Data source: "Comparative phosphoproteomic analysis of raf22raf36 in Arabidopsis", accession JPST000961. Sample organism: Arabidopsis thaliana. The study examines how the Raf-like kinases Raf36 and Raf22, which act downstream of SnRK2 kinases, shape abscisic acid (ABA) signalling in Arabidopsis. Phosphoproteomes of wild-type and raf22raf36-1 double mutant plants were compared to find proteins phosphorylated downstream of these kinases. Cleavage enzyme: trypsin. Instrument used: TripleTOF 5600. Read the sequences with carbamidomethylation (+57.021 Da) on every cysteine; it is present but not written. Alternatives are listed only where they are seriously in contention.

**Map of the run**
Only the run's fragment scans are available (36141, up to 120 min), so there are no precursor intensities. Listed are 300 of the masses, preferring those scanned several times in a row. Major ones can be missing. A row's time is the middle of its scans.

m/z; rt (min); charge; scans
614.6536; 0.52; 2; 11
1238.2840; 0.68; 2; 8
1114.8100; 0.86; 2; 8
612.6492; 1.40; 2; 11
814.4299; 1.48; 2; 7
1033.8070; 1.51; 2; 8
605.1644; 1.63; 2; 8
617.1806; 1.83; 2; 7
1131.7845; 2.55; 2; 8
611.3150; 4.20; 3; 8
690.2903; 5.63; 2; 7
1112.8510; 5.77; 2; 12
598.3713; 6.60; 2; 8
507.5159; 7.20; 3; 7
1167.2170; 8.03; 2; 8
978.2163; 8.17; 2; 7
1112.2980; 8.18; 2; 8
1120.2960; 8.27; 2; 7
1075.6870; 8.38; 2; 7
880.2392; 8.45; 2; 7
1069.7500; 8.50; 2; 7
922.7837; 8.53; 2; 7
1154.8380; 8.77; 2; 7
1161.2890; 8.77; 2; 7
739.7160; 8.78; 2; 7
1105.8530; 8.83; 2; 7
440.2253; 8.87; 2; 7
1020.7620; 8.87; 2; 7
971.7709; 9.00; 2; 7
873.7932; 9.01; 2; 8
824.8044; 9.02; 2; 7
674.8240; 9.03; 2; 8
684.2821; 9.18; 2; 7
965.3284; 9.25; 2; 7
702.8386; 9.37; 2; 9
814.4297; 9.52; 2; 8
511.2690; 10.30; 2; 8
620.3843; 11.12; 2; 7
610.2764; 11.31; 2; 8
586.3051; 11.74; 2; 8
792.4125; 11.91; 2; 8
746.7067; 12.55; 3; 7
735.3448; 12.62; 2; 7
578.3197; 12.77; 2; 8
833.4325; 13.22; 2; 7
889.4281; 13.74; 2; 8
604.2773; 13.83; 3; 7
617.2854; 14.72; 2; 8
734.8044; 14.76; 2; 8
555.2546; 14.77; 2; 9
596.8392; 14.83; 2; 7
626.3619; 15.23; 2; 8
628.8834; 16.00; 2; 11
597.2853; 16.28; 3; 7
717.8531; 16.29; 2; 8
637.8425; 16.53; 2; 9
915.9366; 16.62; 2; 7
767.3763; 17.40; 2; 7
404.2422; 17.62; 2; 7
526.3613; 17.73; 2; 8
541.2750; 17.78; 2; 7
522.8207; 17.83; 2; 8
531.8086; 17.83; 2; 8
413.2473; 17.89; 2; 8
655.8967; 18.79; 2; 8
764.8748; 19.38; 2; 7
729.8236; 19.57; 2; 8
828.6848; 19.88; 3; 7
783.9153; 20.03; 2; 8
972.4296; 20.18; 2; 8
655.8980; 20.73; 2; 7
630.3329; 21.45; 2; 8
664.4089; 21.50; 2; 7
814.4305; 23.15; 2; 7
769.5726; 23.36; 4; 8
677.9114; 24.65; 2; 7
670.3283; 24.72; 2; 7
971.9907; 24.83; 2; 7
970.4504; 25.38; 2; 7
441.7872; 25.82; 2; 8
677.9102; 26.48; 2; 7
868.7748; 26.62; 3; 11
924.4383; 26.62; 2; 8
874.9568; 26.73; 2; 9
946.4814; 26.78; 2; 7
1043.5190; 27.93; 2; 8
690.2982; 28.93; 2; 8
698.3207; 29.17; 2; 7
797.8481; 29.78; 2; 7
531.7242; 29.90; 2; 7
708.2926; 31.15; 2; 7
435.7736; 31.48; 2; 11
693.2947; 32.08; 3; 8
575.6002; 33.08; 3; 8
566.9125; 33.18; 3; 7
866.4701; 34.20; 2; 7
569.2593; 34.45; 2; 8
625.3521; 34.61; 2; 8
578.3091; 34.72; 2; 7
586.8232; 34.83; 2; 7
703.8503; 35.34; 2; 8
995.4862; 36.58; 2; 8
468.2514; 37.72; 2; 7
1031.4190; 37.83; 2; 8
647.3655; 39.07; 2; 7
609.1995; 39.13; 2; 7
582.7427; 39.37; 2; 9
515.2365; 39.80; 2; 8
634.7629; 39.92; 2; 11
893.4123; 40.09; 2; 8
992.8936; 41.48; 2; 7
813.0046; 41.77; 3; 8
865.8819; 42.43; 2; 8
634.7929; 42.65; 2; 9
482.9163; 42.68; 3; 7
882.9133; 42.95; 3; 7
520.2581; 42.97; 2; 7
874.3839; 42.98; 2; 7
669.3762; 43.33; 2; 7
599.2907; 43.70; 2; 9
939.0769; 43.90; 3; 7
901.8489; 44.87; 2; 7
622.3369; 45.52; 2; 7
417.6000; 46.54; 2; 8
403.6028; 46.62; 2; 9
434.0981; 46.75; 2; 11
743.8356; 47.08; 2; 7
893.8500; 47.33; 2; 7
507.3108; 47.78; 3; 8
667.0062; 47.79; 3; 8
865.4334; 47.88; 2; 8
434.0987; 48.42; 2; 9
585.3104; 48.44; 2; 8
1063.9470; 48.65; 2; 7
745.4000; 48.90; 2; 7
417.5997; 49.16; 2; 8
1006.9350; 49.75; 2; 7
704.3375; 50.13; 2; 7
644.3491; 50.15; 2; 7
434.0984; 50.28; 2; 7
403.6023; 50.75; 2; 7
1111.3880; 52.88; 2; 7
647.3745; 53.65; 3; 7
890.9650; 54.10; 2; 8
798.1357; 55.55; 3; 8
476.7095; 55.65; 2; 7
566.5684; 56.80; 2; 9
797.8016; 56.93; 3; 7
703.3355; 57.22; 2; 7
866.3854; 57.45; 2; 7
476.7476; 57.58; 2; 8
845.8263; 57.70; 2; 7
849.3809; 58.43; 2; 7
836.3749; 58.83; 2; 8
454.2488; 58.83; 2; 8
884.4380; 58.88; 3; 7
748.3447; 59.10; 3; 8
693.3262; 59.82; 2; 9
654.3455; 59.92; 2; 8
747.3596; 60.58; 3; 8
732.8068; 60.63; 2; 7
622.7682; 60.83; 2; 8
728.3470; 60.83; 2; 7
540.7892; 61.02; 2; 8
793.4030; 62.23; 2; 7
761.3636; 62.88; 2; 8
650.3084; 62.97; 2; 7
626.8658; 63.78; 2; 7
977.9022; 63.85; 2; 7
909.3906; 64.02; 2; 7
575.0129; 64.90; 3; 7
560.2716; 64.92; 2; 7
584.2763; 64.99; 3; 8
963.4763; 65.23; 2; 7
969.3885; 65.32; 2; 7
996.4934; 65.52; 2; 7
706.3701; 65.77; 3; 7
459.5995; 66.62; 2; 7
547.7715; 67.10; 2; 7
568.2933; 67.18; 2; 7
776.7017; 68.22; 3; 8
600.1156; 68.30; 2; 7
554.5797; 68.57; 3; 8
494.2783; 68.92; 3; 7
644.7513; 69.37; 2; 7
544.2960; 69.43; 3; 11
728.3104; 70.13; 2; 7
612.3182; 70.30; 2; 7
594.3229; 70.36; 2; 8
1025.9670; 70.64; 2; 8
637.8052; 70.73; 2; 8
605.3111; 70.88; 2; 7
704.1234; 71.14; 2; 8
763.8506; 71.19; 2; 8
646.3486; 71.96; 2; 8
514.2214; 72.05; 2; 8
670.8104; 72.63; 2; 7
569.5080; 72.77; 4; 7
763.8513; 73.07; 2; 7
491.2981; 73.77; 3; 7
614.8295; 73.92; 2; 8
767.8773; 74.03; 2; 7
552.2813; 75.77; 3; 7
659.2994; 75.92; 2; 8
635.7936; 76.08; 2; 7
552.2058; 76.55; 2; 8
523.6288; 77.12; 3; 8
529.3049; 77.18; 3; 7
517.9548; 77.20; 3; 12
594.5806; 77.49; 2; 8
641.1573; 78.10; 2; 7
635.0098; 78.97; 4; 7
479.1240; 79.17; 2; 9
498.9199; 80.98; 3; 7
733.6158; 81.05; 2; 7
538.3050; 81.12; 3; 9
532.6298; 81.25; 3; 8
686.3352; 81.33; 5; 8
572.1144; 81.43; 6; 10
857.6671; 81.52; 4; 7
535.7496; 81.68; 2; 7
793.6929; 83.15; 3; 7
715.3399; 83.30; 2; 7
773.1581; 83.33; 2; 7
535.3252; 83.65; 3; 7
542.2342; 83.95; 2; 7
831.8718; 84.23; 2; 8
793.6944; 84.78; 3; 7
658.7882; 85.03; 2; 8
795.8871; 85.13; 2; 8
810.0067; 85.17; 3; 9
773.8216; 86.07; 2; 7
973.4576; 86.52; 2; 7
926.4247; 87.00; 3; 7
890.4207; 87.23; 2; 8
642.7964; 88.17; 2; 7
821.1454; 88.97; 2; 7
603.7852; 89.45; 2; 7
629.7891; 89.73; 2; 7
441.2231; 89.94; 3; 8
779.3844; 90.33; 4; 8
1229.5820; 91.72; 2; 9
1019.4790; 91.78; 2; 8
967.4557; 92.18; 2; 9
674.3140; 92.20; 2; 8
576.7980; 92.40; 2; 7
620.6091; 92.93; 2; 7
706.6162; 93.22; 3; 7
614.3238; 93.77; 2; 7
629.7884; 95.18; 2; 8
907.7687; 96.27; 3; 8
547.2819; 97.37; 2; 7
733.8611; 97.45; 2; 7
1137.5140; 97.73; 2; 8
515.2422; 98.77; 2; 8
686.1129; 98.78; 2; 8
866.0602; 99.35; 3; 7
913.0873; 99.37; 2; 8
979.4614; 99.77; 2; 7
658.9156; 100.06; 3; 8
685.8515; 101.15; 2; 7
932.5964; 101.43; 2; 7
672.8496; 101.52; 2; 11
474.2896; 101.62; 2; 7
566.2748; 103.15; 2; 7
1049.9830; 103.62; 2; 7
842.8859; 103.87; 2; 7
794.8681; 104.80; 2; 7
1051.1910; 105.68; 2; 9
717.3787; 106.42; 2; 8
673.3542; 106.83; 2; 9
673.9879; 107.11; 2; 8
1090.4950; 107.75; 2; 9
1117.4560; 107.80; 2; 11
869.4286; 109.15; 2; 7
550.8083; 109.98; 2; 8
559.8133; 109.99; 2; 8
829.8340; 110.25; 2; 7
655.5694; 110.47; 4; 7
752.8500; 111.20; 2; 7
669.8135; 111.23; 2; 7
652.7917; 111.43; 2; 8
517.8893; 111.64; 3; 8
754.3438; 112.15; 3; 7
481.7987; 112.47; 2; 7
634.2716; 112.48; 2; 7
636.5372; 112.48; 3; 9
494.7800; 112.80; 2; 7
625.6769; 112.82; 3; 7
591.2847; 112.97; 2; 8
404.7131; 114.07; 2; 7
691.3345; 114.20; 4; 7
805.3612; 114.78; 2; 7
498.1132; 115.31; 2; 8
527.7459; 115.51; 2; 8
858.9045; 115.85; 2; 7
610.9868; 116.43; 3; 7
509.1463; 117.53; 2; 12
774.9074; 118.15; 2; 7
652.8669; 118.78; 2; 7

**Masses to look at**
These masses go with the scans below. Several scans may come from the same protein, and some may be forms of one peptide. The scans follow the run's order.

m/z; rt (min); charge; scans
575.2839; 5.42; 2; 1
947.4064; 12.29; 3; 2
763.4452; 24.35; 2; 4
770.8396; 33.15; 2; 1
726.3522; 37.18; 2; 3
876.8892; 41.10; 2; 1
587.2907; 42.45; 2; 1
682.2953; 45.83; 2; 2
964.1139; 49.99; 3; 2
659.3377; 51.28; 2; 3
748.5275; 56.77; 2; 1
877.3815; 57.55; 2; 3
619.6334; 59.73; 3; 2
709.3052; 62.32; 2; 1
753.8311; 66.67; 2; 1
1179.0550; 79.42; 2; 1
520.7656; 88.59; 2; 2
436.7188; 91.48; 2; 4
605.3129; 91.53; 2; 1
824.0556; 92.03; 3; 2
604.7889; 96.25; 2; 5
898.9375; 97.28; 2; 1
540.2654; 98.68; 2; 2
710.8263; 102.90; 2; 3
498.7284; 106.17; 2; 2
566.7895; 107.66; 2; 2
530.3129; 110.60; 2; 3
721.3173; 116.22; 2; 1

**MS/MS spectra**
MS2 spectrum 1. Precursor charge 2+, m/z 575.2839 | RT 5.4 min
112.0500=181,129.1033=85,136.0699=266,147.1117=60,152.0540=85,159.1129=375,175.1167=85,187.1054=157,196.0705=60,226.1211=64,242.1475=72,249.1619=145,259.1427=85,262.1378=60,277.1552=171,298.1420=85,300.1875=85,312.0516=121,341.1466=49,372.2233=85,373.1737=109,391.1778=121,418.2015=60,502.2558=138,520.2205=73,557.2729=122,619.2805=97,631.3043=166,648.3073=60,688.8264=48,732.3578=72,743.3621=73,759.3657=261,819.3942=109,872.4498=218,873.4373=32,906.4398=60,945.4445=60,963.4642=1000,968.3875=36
Leading candidate: SVGSSLVEEDK (prob. 99%)
Source protein: Phosphoglycerate kinase 1, chloroplastic (PGK1, Q9LD57) (or a close relative)
Labelled peaks: y1 +K (147.11), y2 +D (262.14), y3 +E (391.18), y4 +E (520.22), y5 +V (619.28), y6 +L (732.36), y7 +S (819.39), y8 +S (906.44), y9 +G (963.46), b2 +SV (187.11), b5 +GSS (418.20), y3-H2O (373.17), y9-H2O (945.44), b3-H2O (226.12), a2 (159.11), internal-SLV (300.19)

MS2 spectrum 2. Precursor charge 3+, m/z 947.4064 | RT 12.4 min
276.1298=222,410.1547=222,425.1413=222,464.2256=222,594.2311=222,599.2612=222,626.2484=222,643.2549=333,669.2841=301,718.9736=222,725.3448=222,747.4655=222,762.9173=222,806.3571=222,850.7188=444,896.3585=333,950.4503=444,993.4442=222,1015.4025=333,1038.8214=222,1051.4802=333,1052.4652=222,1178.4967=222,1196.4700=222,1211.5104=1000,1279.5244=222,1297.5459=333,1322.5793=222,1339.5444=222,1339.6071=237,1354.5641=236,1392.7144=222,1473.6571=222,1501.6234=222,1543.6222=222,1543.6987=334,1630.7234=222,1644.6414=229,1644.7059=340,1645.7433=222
Leading candidate: NM(ox)YAFSTTTYTGFQCTIDEETSEK (prob. 90%)
Source protein: Multiple organellar RNA editing factor 9, chloroplastic (MORF9, Q9LPZ1)
Labelled peaks: y9 (1051.48), y10 +C (1211.51), y14 (1644.71), b3 +NM(ox)Y (425.14), b5 +AF (643.25), b11 (1297.55), b12 +G (1354.56), b13 +F (1501.62), b10-H2O (1178.50), b11-H2O (1279.52)

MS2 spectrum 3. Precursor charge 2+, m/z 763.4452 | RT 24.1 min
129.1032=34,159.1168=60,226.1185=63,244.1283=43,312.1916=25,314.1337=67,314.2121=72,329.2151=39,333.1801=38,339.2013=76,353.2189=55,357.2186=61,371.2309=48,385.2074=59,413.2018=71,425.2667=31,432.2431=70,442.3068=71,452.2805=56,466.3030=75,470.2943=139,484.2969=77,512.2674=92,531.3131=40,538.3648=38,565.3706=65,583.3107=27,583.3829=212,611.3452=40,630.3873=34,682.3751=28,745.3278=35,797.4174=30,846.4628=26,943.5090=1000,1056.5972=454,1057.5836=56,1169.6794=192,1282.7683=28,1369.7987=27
Leading candidate: GVSLLLPTDVVVADK (prob. 99%)
Source protein: Phosphoglycerate kinase 1, chloroplastic (PGK1, Q9LD57)
Labelled peaks: y3 +ADK (333.18), y4 +V (432.24), y5 +V (531.31), y6 +V (630.39), y8 +TD (846.46), y9 +P (943.51), y10 +L (1056.60), y11 +L (1169.68), y12 +L (1282.77), y13 +S (1369.80), b3 +GVS (244.13), b4 +L (357.22), b5 +L (470.29), b6 +L (583.38), b3-H2O (226.12), b4-H2O (339.20), b5-H2O (452.28), b6-H2O (565.37), a2 (129.10), a5 (442.31), internal-LPT (312.19), internal-PTD (314.13), internal-VVAD (385.21), internal-PTDV (413.20), internal-PTDVVV (611.35)

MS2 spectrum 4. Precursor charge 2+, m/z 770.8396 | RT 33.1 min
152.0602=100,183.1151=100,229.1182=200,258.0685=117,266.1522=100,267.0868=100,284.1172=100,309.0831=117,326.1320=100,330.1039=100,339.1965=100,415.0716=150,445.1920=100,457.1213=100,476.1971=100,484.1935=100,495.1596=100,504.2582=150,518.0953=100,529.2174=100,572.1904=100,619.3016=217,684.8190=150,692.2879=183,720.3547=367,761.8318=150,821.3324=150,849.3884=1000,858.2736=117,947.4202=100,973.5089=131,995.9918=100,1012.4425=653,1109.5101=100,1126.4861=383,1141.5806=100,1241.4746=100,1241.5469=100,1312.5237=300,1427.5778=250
Leading candidate: LDADNYETDEDLK (prob. 99%)
Source protein: Acireductone dioxygenase 2 (ARD2, Q8GXE2) (or a close relative)
Labelled peaks: y4 (504.26), y5 +D (619.30), y6 +T (720.35), y7 +E (849.39), y8 +Y (1012.44), y9 +N (1126.49), y12 +DAD (1427.58), b2 +LD (229.12), b5 +ADN (529.22), b6 +Y (692.29), b7 +E (821.33), prec-H2O++ (761.83)

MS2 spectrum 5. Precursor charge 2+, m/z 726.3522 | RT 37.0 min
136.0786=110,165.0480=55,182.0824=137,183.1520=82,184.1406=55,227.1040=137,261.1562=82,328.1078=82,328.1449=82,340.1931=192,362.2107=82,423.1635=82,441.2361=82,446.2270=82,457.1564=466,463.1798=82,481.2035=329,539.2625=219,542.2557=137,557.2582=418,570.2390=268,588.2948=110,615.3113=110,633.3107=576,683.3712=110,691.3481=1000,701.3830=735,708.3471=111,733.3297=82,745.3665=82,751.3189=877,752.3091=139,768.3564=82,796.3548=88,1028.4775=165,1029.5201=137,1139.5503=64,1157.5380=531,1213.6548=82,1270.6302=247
Leading candidate: FLTPEIPDDEIY (prob. 99%)
Source protein: ATP-dependent Clp protease proteolytic subunit 4, chloroplastic (CLPP4, Q94B60)
Labelled peaks: y1 +Y (182.08), y6 (751.32), b2 +FL (261.16), b3 +T (362.21), b5 +PE (588.29), b6 +I (701.38), b9 +PDD (1028.48), b10 +E (1157.54), b11 +I (1270.63), b6-H2O (683.37), internal-LTPE (441.24), internal-PDDE (457.16), internal-PDDEI (570.24), Y immonium (136.08)

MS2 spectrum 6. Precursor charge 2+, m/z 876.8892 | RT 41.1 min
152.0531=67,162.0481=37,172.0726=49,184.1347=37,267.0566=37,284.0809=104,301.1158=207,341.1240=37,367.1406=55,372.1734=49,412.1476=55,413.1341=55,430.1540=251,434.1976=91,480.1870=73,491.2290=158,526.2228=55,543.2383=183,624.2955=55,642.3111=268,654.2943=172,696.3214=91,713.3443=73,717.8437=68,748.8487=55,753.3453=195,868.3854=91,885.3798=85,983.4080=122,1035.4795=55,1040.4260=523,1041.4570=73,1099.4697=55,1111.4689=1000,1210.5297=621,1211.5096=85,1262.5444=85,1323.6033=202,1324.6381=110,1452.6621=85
Leading candidate: NGEEIVAGDDVYGGSDR (prob. 99%)
Source protein: Cystathionine beta-lyase, chloroplastic (At3g57050, P53780)
Labelled peaks: y4 (434.20), y5 +G (491.23), y6 +Y (654.29), y7 +V (753.35), y8 +D (868.39), y9 +D (983.41), y10 +G (1040.43), y11 +A (1111.47), y12 +V (1210.53), y13 +I (1323.60), y14 +E (1452.66), b2 +NG (172.07), b3 +E (301.12), b4 +E (430.15), b5 +I (543.24), b6 +V (642.31), b7 +A (713.34), b9 +GD (885.38), b11 +DV (1099.47), b12 +Y (1262.54), b4-H2O (412.15), b4-NH3 (413.13), b5-NH3 (526.22), b6-H2O (624.30), b7-NH3 (696.32), internal-EEI (372.17)

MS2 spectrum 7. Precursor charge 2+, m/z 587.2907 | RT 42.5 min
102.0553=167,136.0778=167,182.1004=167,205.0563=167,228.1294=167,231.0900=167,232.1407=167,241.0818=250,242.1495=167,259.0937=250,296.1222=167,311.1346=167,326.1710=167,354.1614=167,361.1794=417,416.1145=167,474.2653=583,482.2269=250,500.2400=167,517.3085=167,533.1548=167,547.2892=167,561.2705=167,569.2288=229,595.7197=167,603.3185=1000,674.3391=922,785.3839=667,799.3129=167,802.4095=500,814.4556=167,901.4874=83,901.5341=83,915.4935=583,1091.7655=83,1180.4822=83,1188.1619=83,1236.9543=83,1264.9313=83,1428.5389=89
Leading candidate: EELQAELEGR (prob. 99%)
Source protein: Cytochrome c oxidase subunit 5b-2, mitochondrial (COX5B-2, Q9SSB8)
Labelled peaks: y2 +GR (232.14), y3 +E (361.18), y4 +L (474.27), y5 +E (603.32), y6 +A (674.34), y7 +Q (802.41), y8 +L (915.49), b2 +EE (259.09), b4 +LQ (500.24), y7-NH3 (785.38), b2-H2O (241.08), b3-H2O (354.16), b4-H2O (482.23), a1 (102.06), internal-LQ (242.15)

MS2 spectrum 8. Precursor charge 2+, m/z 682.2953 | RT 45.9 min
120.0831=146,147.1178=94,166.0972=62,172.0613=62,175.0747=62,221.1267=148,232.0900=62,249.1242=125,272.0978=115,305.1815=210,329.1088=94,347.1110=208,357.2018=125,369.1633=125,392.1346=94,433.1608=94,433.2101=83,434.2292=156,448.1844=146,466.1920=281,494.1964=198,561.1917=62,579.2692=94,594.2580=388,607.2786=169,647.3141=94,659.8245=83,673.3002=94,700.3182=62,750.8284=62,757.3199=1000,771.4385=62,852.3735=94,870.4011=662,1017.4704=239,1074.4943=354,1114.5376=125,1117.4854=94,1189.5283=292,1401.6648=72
Leading candidate: SSDGFLYCEGTK (prob. 99%)
Source protein: Diaminopimelate decarboxylase 1, chloroplastic (LYSA1, Q949X7) (or a close relative)
Labelled peaks: y3 +GTK (305.18), y4 +E (434.23), y5 +C (594.26), y6 +Y (757.32), y7 +L (870.40), y8 +F (1017.47), y9 +G (1074.49), y10 +D (1189.53), b2 +SS (175.07), b5 +DGF (494.20), b6 +L (607.28), b4-H2O (329.11), a5 (466.19), prec-H2O++ (673.30), internal-DGFL (433.21), F immonium (120.08)

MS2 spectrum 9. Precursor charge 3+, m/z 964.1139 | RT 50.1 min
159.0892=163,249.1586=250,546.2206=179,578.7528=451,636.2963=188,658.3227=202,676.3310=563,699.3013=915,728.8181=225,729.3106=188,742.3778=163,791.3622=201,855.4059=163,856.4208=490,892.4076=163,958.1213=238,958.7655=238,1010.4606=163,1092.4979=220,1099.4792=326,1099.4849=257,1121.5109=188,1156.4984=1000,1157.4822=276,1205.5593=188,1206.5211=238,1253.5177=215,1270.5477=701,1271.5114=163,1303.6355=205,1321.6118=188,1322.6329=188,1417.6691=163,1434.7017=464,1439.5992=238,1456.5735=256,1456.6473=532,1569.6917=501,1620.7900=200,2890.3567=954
Leading candidate: TFNEALDTTQTVIWNGPM(ox)GVFEM(ox)EK (prob. 90%)
Source protein: Phosphoglycerate kinase 1, chloroplastic (PGK1, Q9LD57)
Labelled peaks: y5 (699.30), y7 +GV (855.41), y9 +PM(ox) (1099.48), y10 +G (1156.50), y10++ (578.75), y11 +N (1270.55), y12 +W (1456.65), y12++ (728.82), y13 +I (1569.69), b6 (676.33), b7 +D (791.36), b8 +T (892.41), b10 +TQ (1121.51), b12 +TV (1321.61), b13 +I (1434.70), b14 +W (1620.79), y10-CH4SO (1092.50), y11-NH3 (1253.52), y12-NH3 (1439.60), y19-NH3++ (1099.48), b5-NH3 (546.22), b6-H2O (658.32), b12-H2O (1303.64), b13-NH3 (1417.67), prec-H2O+++ (958.12), W immonium (159.09)

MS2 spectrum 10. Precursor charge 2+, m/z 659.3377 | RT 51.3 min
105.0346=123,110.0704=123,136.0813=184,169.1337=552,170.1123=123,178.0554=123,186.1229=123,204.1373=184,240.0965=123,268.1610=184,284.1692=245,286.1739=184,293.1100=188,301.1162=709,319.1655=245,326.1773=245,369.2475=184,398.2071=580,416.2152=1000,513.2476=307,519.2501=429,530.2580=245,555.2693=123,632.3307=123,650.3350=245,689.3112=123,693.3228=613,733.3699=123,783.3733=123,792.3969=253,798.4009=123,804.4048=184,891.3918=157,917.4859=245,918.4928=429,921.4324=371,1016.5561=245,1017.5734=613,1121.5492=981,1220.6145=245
Leading candidate: NGEVIATIAEGDK at M+1 (prob. 98%)
Source protein: Aldehyde dehydrogenase family 2 member C4 (ALDH2C4, Q56YU0)
Labelled peaks: y3 +GDK (319.17), y5 +AE (519.25), y6 +I (632.33), y7 +T (733.37), y8 +A (804.40), y9 +I (917.49), y10 +V (1016.56), b3 +NGE (301.12), prec-NH3++ (650.34), internal-IAT (286.17), y9 M+1 (918.49)

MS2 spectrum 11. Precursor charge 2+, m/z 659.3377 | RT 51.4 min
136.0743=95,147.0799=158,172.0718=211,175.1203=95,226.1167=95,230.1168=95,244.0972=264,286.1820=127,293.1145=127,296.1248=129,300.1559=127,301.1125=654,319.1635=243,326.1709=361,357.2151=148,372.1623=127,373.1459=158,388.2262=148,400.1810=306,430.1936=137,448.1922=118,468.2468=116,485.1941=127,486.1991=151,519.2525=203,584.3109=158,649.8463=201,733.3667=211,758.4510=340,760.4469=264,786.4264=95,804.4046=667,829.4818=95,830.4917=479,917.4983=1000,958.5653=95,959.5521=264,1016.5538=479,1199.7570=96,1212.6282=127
Leading candidate: NGEVIATIAEGDK at M+1 (prob. 99%)
Source protein: Aldehyde dehydrogenase family 2 member C4 (ALDH2C4, Q56YU0)
Labelled peaks: y3 +GDK (319.16), y7 (733.37), y8 +A (804.40), y9 +I (917.50), y10 +V (1016.55), b2 +NG (172.07), b3 +E (301.11), b4 +V (400.18), b6 +IA (584.31), y4-H2O (430.19)

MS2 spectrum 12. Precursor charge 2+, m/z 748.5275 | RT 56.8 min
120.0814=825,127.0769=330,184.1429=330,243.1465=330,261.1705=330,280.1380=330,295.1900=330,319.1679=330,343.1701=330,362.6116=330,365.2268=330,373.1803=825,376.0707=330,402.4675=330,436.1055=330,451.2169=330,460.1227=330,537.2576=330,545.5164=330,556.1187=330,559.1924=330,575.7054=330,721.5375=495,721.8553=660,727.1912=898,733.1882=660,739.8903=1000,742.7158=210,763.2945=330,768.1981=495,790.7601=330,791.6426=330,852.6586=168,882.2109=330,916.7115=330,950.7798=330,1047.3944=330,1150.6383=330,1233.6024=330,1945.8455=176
Leading candidate: not identified

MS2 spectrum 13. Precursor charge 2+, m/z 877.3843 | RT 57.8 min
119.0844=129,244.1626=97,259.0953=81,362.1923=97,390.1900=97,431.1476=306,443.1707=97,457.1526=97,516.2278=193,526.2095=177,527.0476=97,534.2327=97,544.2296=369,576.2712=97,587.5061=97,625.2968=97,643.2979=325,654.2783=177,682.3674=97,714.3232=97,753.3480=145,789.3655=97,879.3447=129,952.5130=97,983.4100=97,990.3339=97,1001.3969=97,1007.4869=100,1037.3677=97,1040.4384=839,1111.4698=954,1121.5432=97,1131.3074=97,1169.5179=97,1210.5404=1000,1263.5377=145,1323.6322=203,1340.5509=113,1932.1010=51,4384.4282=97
Compared with scan 6, this peptide measures about 0.99 Da heavier. Recurring here: scan 6's y6, y7, y9, y10, y11, y12 and y13. Shifted by that mass: that scan's b4 to 431.15, b5 to 544.23, b6 to 643.30, b7 to 714.32, b12 to 1263.54.
Leading candidate: N(deam)GEEIVAGDDVYGGSDR (prob. 90%)
Source protein: Cystathionine beta-lyase, chloroplastic (At3g57050, P53780)
Labelled peaks: y6 (654.28), y7 +V (753.35), y9 +DD (983.41), y10 +G (1040.44), y11 +A (1111.47), y12 +V (1210.54), y13 +I (1323.63), b4 (431.15), b5 +I (544.23), b6 +V (643.30), b7 +A (714.32), b10 +GDD (1001.40), b12 +VY (1263.54), b5-H2O (526.21), internal-EE (259.10)

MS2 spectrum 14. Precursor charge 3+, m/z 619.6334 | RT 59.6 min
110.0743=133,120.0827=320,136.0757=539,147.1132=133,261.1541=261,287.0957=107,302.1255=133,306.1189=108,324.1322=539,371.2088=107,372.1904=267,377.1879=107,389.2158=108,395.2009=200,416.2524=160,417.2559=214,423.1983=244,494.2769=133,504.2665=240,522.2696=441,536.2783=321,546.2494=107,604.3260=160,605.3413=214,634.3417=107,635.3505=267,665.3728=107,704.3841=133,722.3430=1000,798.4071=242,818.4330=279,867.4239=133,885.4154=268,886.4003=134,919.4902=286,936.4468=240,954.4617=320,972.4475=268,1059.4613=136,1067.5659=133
Leading candidate: EGHVVIYSSYGEFQNK (prob. 99%)
Source protein: Patellin-1 (PATL1, Q56WK6)
Labelled peaks: y1 +K (147.11), y2 +N (261.15), y3 +Q (389.22), y4 +F (536.28), y6 +GE (722.34), y7 +Y (885.42), y8 +S (972.45), y9 +S (1059.46), b3 +EGH (324.13), b4 +V (423.20), b5 +V (522.27), b6 +I (635.35), b7 +Y (798.41), y3-NH3 (372.19), b3-H2O (306.12), b5-H2O (504.27), b8-H2O (867.42), b9-H2O (954.46), a4 (395.20), F immonium (120.08), Y immonium (136.08)

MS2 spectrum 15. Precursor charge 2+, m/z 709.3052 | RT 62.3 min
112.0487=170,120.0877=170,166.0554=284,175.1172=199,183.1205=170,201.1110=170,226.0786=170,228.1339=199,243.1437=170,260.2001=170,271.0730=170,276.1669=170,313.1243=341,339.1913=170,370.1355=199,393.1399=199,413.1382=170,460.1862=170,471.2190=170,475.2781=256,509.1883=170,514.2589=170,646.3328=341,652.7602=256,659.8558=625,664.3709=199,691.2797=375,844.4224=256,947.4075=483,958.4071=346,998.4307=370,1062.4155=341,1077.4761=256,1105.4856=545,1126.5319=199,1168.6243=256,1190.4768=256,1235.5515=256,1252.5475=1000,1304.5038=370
Leading candidate: INQDTDRDFFM(ox) (prob. 99%)
Source protein: ATP-dependent Clp protease proteolytic subunit 5, chloroplastic (CLPP5, Q9S834)
Labelled peaks: y1 +M(ox) (166.06), y2 +F (313.12), y3 +F (460.19), y7 (947.41), y8 +D (1062.42), y9 +Q (1190.48), y10 +N (1304.50), y10++ (652.76), b2 +IN (228.13), b4 +QD (471.22), b8 (958.41), b9 +F (1105.49), b10 +F (1252.55), b10-NH3 (1235.55)

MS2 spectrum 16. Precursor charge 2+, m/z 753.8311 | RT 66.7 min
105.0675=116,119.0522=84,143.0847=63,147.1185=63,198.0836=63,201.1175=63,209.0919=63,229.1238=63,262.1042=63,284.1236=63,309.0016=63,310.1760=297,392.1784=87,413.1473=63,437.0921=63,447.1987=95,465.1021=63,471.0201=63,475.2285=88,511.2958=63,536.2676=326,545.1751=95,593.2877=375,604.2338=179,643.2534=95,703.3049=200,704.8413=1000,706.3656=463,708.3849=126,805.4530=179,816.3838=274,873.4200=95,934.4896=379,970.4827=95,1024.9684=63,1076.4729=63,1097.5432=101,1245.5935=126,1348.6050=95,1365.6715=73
Leading candidate: AS(ph)GNYEVLGPEYK (prob. 99%)
Source protein: Uncharacterized protein (AN1_LOCUS1855, A0A654EBN1)
Labelled peaks: y2 +YK (310.18), y4 +PE (536.27), y5 +G (593.29), y6 +L (706.37), y7 +V (805.45), y8 +E (934.49), y9 +Y (1097.54), b3-H3PO4 (198.08), b6-H3PO4 (604.23), b7-H3PO4 (703.30), b8-H3PO4 (816.38), b9-H3PO4 (873.42), prec-H3PO4++ (704.84), internal-GPE (284.12), internal-YEV (392.18)

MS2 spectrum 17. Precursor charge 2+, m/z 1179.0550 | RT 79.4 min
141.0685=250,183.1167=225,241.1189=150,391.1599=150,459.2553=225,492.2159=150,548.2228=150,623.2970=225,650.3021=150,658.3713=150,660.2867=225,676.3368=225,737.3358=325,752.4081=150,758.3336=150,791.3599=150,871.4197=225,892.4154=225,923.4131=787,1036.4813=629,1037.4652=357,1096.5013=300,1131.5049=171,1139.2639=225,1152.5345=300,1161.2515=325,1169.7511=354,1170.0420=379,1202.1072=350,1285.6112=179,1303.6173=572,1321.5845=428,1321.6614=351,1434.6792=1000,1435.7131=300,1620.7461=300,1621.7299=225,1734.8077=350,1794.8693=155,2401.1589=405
Against scan 9, this peptide measures about 533.22 Da lighter. Shared peaks include that scan's b6, b7 and b8. Moved by the same mass: that scan's y11 to 737.34 (y7 here), y12 to 923.41 (y8 here), y13 to 1036.48 (y9 here).
Leading candidate: TFNEALDTTQTVIWNGPM(ox)GVF (prob. 85%)
Source protein: Phosphoglycerate kinase 1, chloroplastic (PGK1, Q9LD57) (or a close relative)
Labelled peaks: y6 (623.30), y7 +N (737.34), y8 +W (923.41), y9 +I (1036.48), y16 (1794.87), b4 (492.22), b6 +AL (676.34), b7 +D (791.36), b8 +T (892.42), b12 (1321.66), b15 +IWN (1734.81), b12-H2O (1303.62), prec-H2O++ (1170.04)

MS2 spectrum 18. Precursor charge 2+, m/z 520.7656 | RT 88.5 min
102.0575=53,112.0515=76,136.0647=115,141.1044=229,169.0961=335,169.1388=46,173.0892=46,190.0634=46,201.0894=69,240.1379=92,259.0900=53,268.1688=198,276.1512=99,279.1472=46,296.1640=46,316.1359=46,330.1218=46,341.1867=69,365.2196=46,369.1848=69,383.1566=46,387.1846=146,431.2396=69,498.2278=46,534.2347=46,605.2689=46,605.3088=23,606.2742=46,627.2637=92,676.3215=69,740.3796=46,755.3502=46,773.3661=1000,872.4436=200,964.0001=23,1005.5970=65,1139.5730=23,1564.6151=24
Leading candidate: PAVPAAEEEK (prob. 99%)
Source protein: Patellin-1 (PATL1, Q56WK6)
Labelled peaks: y2 +EK (276.15), y4 +EE (534.23), y5 +A (605.27), y6 +A (676.32), y7 +P (773.37), y7++ (387.18), y8 +V (872.44), b2 +PA (169.10), b3 +V (268.17), b4 +P (365.22), y7-H2O (755.35), a2 (141.10), internal-EE (259.09), internal-PAAEEE (627.26)

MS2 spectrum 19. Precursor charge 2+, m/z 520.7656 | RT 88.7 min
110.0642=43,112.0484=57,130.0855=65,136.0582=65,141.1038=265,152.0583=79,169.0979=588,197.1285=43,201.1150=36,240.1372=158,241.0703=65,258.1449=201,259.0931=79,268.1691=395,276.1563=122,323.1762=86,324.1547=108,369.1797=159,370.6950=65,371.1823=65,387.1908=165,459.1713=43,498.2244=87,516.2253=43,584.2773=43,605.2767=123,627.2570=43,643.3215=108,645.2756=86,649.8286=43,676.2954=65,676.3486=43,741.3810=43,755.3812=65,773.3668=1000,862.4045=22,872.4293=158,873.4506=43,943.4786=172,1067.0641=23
Same precursor as scan 18 and at about the same time. Recurring here: scan 18's b2, b3, y2, y5, y7, y7++ and y8.
Leading candidate: PAVPAAEEEK (prob. 99%)
Source protein: Patellin-1 (PATL1, Q56WK6)
Labelled peaks: y2 +EK (276.16), y5 +AEE (605.28), y7 +PA (773.37), y7++ (387.19), y8 +V (872.43), y9 +A (943.48), b2 +PA (169.10), b3 +V (268.17), y1-NH3 (130.09), y2-H2O (258.14), y4-H2O (516.23), a2 (141.10), internal-VP (197.13), internal-PAA (240.14), internal-EE (259.09), internal-PAAE (369.18), internal-AEEE (459.17), internal-PAAEE (498.22)

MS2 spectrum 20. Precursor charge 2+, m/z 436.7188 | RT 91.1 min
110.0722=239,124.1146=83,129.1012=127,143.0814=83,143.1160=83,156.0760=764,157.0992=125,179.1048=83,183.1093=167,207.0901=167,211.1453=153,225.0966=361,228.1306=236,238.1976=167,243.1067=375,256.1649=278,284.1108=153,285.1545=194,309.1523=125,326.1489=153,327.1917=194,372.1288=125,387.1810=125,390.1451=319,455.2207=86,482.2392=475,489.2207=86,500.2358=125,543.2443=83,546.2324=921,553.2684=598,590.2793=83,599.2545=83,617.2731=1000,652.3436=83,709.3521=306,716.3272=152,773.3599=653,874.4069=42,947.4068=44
Leading candidate: VGVAGVM(ox)SH (prob. 99%)
Source protein: Phosphoglycerate kinase 1, chloroplastic (PGK1, Q9LD57) (or a close relative)
Labelled peaks: y1 +H (156.08), y2 +S (243.11), y3 +M(ox) (390.15), y4 +V (489.22), y5 +G (546.23), y6 +A (617.27), y7 +V (716.33), y8 +G (773.36), y8++ (387.18), b2 +VG (157.10), b3 +V (256.16), y2-H2O (225.10), y3-H2O (372.13), y6-CH4SO (553.27), y6-H2O (599.25), y7-CH4SO (652.34), a2 (129.10), internal-GVAG (285.15), H immonium (110.07)

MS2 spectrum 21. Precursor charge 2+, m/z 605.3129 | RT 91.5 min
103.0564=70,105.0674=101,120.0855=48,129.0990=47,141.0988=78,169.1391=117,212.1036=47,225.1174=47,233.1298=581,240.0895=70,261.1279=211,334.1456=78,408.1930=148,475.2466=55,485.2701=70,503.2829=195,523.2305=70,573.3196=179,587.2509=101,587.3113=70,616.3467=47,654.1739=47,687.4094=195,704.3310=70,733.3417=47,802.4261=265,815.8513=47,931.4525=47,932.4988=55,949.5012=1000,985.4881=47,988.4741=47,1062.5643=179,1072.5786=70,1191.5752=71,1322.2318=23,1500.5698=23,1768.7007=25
Leading candidate: M(ox)IFDAIEQVK (prob. 99%)
Source protein: 2,3-bisphosphoglycerate-independent phosphoglycerate mutase 1 (PGM1, O04499)
Labelled peaks: y4 (503.28), y6 +AI (687.41), y7 +D (802.43), y8 +F (949.50), y8++ (475.25), y9 +I (1062.56), b2 +M(ox)I (261.13), b3 +F (408.19), b4 +D (523.23), y4-H2O (485.27), a2 (233.13)

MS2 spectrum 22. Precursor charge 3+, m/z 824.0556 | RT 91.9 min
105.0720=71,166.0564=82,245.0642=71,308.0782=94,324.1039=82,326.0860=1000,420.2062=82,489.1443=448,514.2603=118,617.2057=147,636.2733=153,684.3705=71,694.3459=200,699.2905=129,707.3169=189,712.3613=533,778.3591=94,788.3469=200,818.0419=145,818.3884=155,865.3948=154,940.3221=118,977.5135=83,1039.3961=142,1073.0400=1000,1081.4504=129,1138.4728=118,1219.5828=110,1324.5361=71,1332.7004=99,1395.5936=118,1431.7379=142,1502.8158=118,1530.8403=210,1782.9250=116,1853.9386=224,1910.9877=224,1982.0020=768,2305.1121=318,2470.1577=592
Leading candidate: DRELPTPPQGAGLVVHDAGAYCM(ox) (prob. 99%)
Source protein: Diaminopimelate decarboxylase 1, chloroplastic (LYSA1, Q949X7) (or a close relative)
Labelled peaks: y1 +M(ox) (166.06), y2 +C (326.09), y3 +Y (489.14), y5 +GA (617.21), y8 +HDA (940.32), y9 +V (1039.40), y10 +V (1138.47), b4 (514.26), b6 +PT (712.36), b12 (1219.58), b13 +L (1332.70), b14 +V (1431.74), b15 +V (1530.84), b17 +HD (1782.93), b18 +A (1853.94), b19 +G (1910.99), b20 +A (1982.00), b21++ +Y (1073.04), b22 +C (2305.11), b6-H2O (694.35), a6 (684.37), prec-H2O+++ (818.04), prec-NH3+++ (818.39), prec (2470.16), internal-YC (324.10)

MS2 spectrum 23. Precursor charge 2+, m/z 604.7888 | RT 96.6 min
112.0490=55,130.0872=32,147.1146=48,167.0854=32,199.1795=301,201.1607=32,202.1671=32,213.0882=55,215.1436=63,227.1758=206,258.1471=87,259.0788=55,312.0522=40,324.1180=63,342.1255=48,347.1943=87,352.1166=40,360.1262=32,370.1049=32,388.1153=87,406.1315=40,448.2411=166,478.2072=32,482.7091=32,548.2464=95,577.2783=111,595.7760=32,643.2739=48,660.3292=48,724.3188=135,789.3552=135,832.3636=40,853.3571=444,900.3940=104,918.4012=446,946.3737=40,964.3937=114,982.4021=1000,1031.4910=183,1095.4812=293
Leading candidate: ILEEM(ox)ETAEK (prob. 99%)
Source protein: Photosystem II repair protein PSB27-H1, chloroplastic (PSB27-1, Q9LR64)
Labelled peaks: y1 +K (147.11), y3 +AE (347.19), y4 +T (448.24), y5 +E (577.28), y6 +M(ox) (724.32), y7 +E (853.36), y8 +E (982.40), y9 +L (1095.48), y9++ (548.25), b2 +IL (227.18), y1-NH3 (130.09), y2-H2O (258.15), y8-CH4SO (918.40), y8-H2O (964.39), y8-H2O++ (482.71), y9-CH4SO (1031.49), a2 (199.18), prec-H2O++ (595.78)

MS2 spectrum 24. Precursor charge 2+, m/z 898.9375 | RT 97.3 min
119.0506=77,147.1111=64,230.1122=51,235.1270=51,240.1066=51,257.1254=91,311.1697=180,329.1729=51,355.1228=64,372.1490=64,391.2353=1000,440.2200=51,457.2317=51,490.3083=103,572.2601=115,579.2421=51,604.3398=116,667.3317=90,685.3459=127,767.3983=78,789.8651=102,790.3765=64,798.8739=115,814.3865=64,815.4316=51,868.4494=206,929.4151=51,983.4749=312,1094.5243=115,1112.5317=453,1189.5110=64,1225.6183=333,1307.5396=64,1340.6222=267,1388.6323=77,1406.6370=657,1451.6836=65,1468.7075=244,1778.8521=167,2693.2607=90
Leading candidate: VTQQDLEDTYNVPFK (prob. 99%)
Source protein: Beta-D-xylosidase 1 (BXL1, Q9FGY1)
Labelled peaks: y1 +K (147.11), y3 +PF (391.24), y4 +V (490.31), y5 +N (604.34), y6 +Y (767.40), y7 +T (868.45), y8 +D (983.47), y9 +E (1112.53), y10 +L (1225.62), y11 +D (1340.62), y12 +Q (1468.71), y13++ +Q (798.87), b3 +VTQ (329.17), b4 +Q (457.23), b5 +D (572.26), b6 +L (685.35), b7 +E (814.39), b8 +D (929.42), b11 +TYN (1307.54), b12 +V (1406.64), y9-H2O (1094.52), y12-NH3 (1451.68), y13-H2O++ (789.87), y13-NH3++ (790.38), b3-H2O (311.17), b4-NH3 (440.22), b6-H2O (667.33), b12-H2O (1388.63), internal-TQ (230.11), internal-QQD (372.15)

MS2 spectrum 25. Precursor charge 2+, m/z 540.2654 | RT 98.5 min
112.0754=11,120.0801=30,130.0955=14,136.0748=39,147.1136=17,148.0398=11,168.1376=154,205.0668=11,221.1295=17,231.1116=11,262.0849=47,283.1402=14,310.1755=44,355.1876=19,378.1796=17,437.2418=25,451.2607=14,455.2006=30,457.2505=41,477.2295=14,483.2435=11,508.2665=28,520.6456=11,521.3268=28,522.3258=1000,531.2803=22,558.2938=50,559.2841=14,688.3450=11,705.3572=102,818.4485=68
Leading candidate: GGM(ox)IFTFYK (prob. 99%)
Source protein: Phosphoglycerate kinase 1, chloroplastic (PGK1, Q9LD57) (or a close relative)
Labelled peaks: y1 +K (147.11), y2 +Y (310.18), y3 +F (457.25), y4 +T (558.29), y5 +F (705.36), y6 +I (818.45), y7++ +M(ox) (483.24), b3 +GGM(ox) (262.08), y5-NH3 (688.35), b6-CH4SO (559.28), prec-CH4SO++ (508.27), F immonium (120.08), Y immonium (136.07)

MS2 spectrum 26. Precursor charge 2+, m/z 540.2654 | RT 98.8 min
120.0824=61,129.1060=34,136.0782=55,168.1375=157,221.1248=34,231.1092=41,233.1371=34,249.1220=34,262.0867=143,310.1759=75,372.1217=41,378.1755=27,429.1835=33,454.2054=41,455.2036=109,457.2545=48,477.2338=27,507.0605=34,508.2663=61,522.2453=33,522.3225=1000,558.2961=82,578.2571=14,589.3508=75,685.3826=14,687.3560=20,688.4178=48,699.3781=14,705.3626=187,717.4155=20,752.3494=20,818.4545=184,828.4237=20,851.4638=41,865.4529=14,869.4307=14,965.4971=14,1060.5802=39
Same precursor as scan 25 and at about the same time. Recurring here: that scan's b3, y2, y3, y4, y5 and y6.
Leading candidate: GGM(ox)IFTFYK (prob. 99%)
Source protein: Phosphoglycerate kinase 1, chloroplastic (PGK1, Q9LD57) (or a close relative)
Labelled peaks: y2 +YK (310.18), y3 +F (457.25), y4 +T (558.30), y5 +F (705.36), y6 +I (818.45), y7 +M(ox) (965.50), b3 +GGM(ox) (262.09), b5 +IF (522.25), y5-H2O (687.36), b7-H2O (752.35), b8-CH4SO (869.43), prec-CH4SO++ (508.27), F immonium (120.08), Y immonium (136.08)

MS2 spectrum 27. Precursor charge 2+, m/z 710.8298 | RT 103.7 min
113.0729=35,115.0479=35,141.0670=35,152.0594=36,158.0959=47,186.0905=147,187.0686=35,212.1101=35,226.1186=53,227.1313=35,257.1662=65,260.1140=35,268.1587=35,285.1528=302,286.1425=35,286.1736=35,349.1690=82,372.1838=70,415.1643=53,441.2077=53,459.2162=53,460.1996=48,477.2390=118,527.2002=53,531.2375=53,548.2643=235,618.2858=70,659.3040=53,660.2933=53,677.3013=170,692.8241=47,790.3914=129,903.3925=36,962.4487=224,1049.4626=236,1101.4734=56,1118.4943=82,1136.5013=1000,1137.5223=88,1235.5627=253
Leading candidate: NAVSSGDLEAQDSK (prob. 99%)
Source protein: Protein TIC110, chloroplastic (TIC110, Q8LPR9)
Labelled peaks: y3 +DSK (349.17), y5 +AQ (548.26), y6 +E (677.30), y7 +L (790.39), y9 +GD (962.45), y10 +S (1049.46), y11 +S (1136.50), y12 +V (1235.56), y12++ (618.29), b2 +NA (186.09), b3 +V (285.15), b4 +S (372.18), b5 +S (459.22), y4-NH3 (460.20), y5-NH3 (531.24), y6-H2O (659.30), y11-H2O (1118.49), b5-H2O (441.21)

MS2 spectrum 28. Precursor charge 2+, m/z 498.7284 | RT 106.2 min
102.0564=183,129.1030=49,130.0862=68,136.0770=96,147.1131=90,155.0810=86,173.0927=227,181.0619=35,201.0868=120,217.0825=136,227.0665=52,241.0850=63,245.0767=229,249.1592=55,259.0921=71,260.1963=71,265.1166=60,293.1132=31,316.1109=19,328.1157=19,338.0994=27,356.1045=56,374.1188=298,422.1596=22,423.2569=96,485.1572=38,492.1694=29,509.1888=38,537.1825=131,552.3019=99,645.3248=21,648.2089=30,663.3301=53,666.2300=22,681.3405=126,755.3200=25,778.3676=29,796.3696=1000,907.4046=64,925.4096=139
Leading candidate: AEDEEYIK (prob. 99%)
Source protein: Photosystem II repair protein PSB27-H1, chloroplastic (PSB27-1, Q9LR64)
Labelled peaks: y1 +K (147.11), y2 +I (260.20), y3 +Y (423.26), y4 +E (552.30), y5 +E (681.34), y6 +D (796.37), y7 +E (925.41), b2 +AE (201.09), b3 +D (316.11), y1-H2O (129.10), y1-NH3 (130.09), y5-H2O (663.33), y6-H2O (778.37), y7-H2O (907.40), a2 (173.09), internal-ED-CO (217.08), internal-ED-H2O (227.07), internal-ED (245.08), internal-EE (259.09), internal-EY-CO (265.12), internal-EY (293.11), internal-EDE (374.12), internal-DEEY (537.18), Y immonium (136.08)

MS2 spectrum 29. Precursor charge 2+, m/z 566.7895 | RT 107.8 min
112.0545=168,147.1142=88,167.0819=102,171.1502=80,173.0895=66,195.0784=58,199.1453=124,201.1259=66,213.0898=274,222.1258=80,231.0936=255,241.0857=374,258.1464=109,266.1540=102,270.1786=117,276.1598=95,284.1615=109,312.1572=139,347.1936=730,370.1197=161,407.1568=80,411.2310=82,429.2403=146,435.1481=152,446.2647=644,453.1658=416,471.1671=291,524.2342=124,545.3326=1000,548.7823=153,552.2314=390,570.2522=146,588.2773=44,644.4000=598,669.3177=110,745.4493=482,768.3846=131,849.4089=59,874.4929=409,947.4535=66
Leading candidate: EEETVVVAEK (prob. 99%)
Source protein: Patellin-1 (PATL1, Q56WK6)
Labelled peaks: y1 +K (147.11), y2 +E (276.16), y3 +A (347.19), y4 +V (446.26), y5 +V (545.33), y6 +V (644.40), y7 +T (745.45), y8 +E (874.49), y2-H2O (258.15), y4-NH3 (429.24), b2-H2O (241.09), b4-H2O (471.17), b5-H2O (570.25), b6-H2O (669.32), b7-H2O (768.38), internal-VV-CO (171.15), internal-VV (199.15), internal-TV (201.13)

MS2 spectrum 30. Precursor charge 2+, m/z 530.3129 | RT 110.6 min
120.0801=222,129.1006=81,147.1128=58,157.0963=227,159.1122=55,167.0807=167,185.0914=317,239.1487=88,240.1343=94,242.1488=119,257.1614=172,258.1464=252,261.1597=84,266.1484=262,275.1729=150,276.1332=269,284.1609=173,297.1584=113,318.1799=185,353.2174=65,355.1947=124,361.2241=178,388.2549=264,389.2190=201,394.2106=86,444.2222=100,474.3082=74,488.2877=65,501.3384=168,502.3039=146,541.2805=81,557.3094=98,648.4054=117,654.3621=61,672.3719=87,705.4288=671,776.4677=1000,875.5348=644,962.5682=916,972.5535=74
Leading candidate: PSVAGFLLQK (prob. 99%)
Source protein: Phosphoglycerate kinase 1, chloroplastic (PGK1, Q9LD57) (or a close relative)
Labelled peaks: y1 +K (147.11), y2 +Q (275.17), y3 +L (388.25), y4 +L (501.34), y5 +F (648.41), y6 +G (705.43), y6++ (353.22), y7 +A (776.47), y8 +V (875.53), y9 +S (962.57), b2 +PS (185.09), b3 +V (284.16), b4 +A (355.19), b7 +GFL (672.37), y1-H2O (129.10), y2-H2O (257.16), y2-NH3 (258.15), b2-H2O (167.08), b3-H2O (266.15), b5-H2O (394.21), b6-H2O (541.28), b7-H2O (654.36), a2 (157.10), internal-LQ (242.15), internal-FL (261.16), internal-AGF (276.13), internal-GFL (318.18), internal-AGFL (389.22), internal-FLLQ (502.30), F immonium (120.08)

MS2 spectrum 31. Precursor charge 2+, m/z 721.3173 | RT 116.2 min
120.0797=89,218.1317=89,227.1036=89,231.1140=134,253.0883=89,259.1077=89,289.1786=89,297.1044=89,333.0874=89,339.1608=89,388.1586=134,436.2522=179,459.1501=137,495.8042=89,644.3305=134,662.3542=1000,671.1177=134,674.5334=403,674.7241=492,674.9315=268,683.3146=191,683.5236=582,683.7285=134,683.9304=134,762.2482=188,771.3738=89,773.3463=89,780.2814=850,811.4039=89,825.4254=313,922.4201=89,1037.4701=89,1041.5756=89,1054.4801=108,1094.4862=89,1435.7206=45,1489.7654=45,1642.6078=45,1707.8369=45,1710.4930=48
Leading candidate: (pyro)-QFEDNYPEFAAK (prob. 90%)
Source protein: Patellin-1 (PATL1, Q56WK6)
Labelled peaks: y4 (436.25), y6 +PE (662.35), y7 +Y (825.43), y9 +DN (1054.48), b2 +(pyro)-QF (259.11), b6 (780.28), y6-H2O (644.33), y8-NH3 (922.42), y9-NH3 (1037.47), a2 (231.11), internal-PE (227.10), F immonium (120.08)

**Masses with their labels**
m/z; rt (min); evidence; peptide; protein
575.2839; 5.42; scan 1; SVGSSLVEEDK; PGK1 (or a close relative)
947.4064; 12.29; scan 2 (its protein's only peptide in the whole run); NM(ox)YAFSTTTYTGFQCTIDEETSEK; MORF9 (rests on one peptide)
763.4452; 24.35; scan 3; GVSLLLPTDVVVADK; PGK1
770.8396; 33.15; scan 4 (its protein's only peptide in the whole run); LDADNYETDEDLK; ARD2 (or a close relative) (rests on one peptide)
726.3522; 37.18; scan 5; FLTPEIPDDEIY; CLPP4
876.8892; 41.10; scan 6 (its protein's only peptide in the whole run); NGEEIVAGDDVYGGSDR; At3g57050 (rests on one peptide)
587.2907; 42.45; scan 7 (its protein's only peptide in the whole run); EELQAELEGR; COX5B-2 (rests on one peptide)
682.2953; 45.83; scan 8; SSDGFLYCEGTK; LYSA1 (or a close relative)
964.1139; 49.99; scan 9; TFNEALDTTQTVIWNGPM(ox)GVFEM(ox)EK; PGK1
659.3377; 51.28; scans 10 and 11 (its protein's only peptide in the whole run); NGEVIATIAEGDK at M+1; ALDH2C4 (rests on one peptide)
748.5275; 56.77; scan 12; unassigned; -
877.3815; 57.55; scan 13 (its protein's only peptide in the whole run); N(deam)GEEIVAGDDVYGGSDR; At3g57050 (rests on one peptide)
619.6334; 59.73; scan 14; EGHVVIYSSYGEFQNK; PATL1
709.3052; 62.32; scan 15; INQDTDRDFFM(ox); CLPP5
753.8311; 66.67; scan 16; AS(ph)GNYEVLGPEYK; Uncharacterized protein (A0A654EBN1)
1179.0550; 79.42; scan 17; TFNEALDTTQTVIWNGPM(ox)GVF; PGK1 (or a close relative)
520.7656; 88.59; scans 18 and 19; PAVPAAEEEK; PATL1
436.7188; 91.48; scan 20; VGVAGVM(ox)SH; PGK1 (or a close relative)
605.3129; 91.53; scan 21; M(ox)IFDAIEQVK; PGM1
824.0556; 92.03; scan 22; DRELPTPPQGAGLVVHDAGAYCM(ox); LYSA1 (or a close relative)
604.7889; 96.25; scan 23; ILEEM(ox)ETAEK; PSB27-1
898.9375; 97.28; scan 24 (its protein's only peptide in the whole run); VTQQDLEDTYNVPFK; BXL1 (rests on one peptide)
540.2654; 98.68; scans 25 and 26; GGM(ox)IFTFYK; PGK1 (or a close relative)
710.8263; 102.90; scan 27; NAVSSGDLEAQDSK; TIC110
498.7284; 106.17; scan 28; AEDEEYIK; PSB27-1
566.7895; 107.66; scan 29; EEETVVVAEK; PATL1
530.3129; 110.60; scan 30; PSVAGFLLQK; PGK1 (or a close relative)
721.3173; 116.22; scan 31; (pyro)-QFEDNYPEFAAK; PATL1

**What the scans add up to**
- Scans 1, 3, 9, 17, 20, 25, 26 and 30: 7 peptides of Phosphoglycerate kinase 1, chloroplastic (PGK1, Q9LD57). These scans cover residues 244-253, 299-307, 312-322, 337-351, 382-406 and 442-450 of its 481 residues. 5 of the peptides could also come from a close relative.
- Scans 8 and 22: 2 peptides of Diaminopimelate decarboxylase 1, chloroplastic (LYSA1, Q949X7). These scans cover residues 70-81 and 420-442 of its 484 residues. Each could also come from a close relative.
- Scans 14, 18, 19, 29 and 31: 4 peptides of Patellin-1 (PATL1, Q56WK6). These scans cover residues 74-83, 158-167, 314-329 and 394-405 of its 573 residues.
- Scans 23 and 28: 2 peptides of Photosystem II repair protein PSB27-H1, chloroplastic (PSB27-1, Q9LR64). These scans cover residues 69-76 and 159-168 of its 174 residues.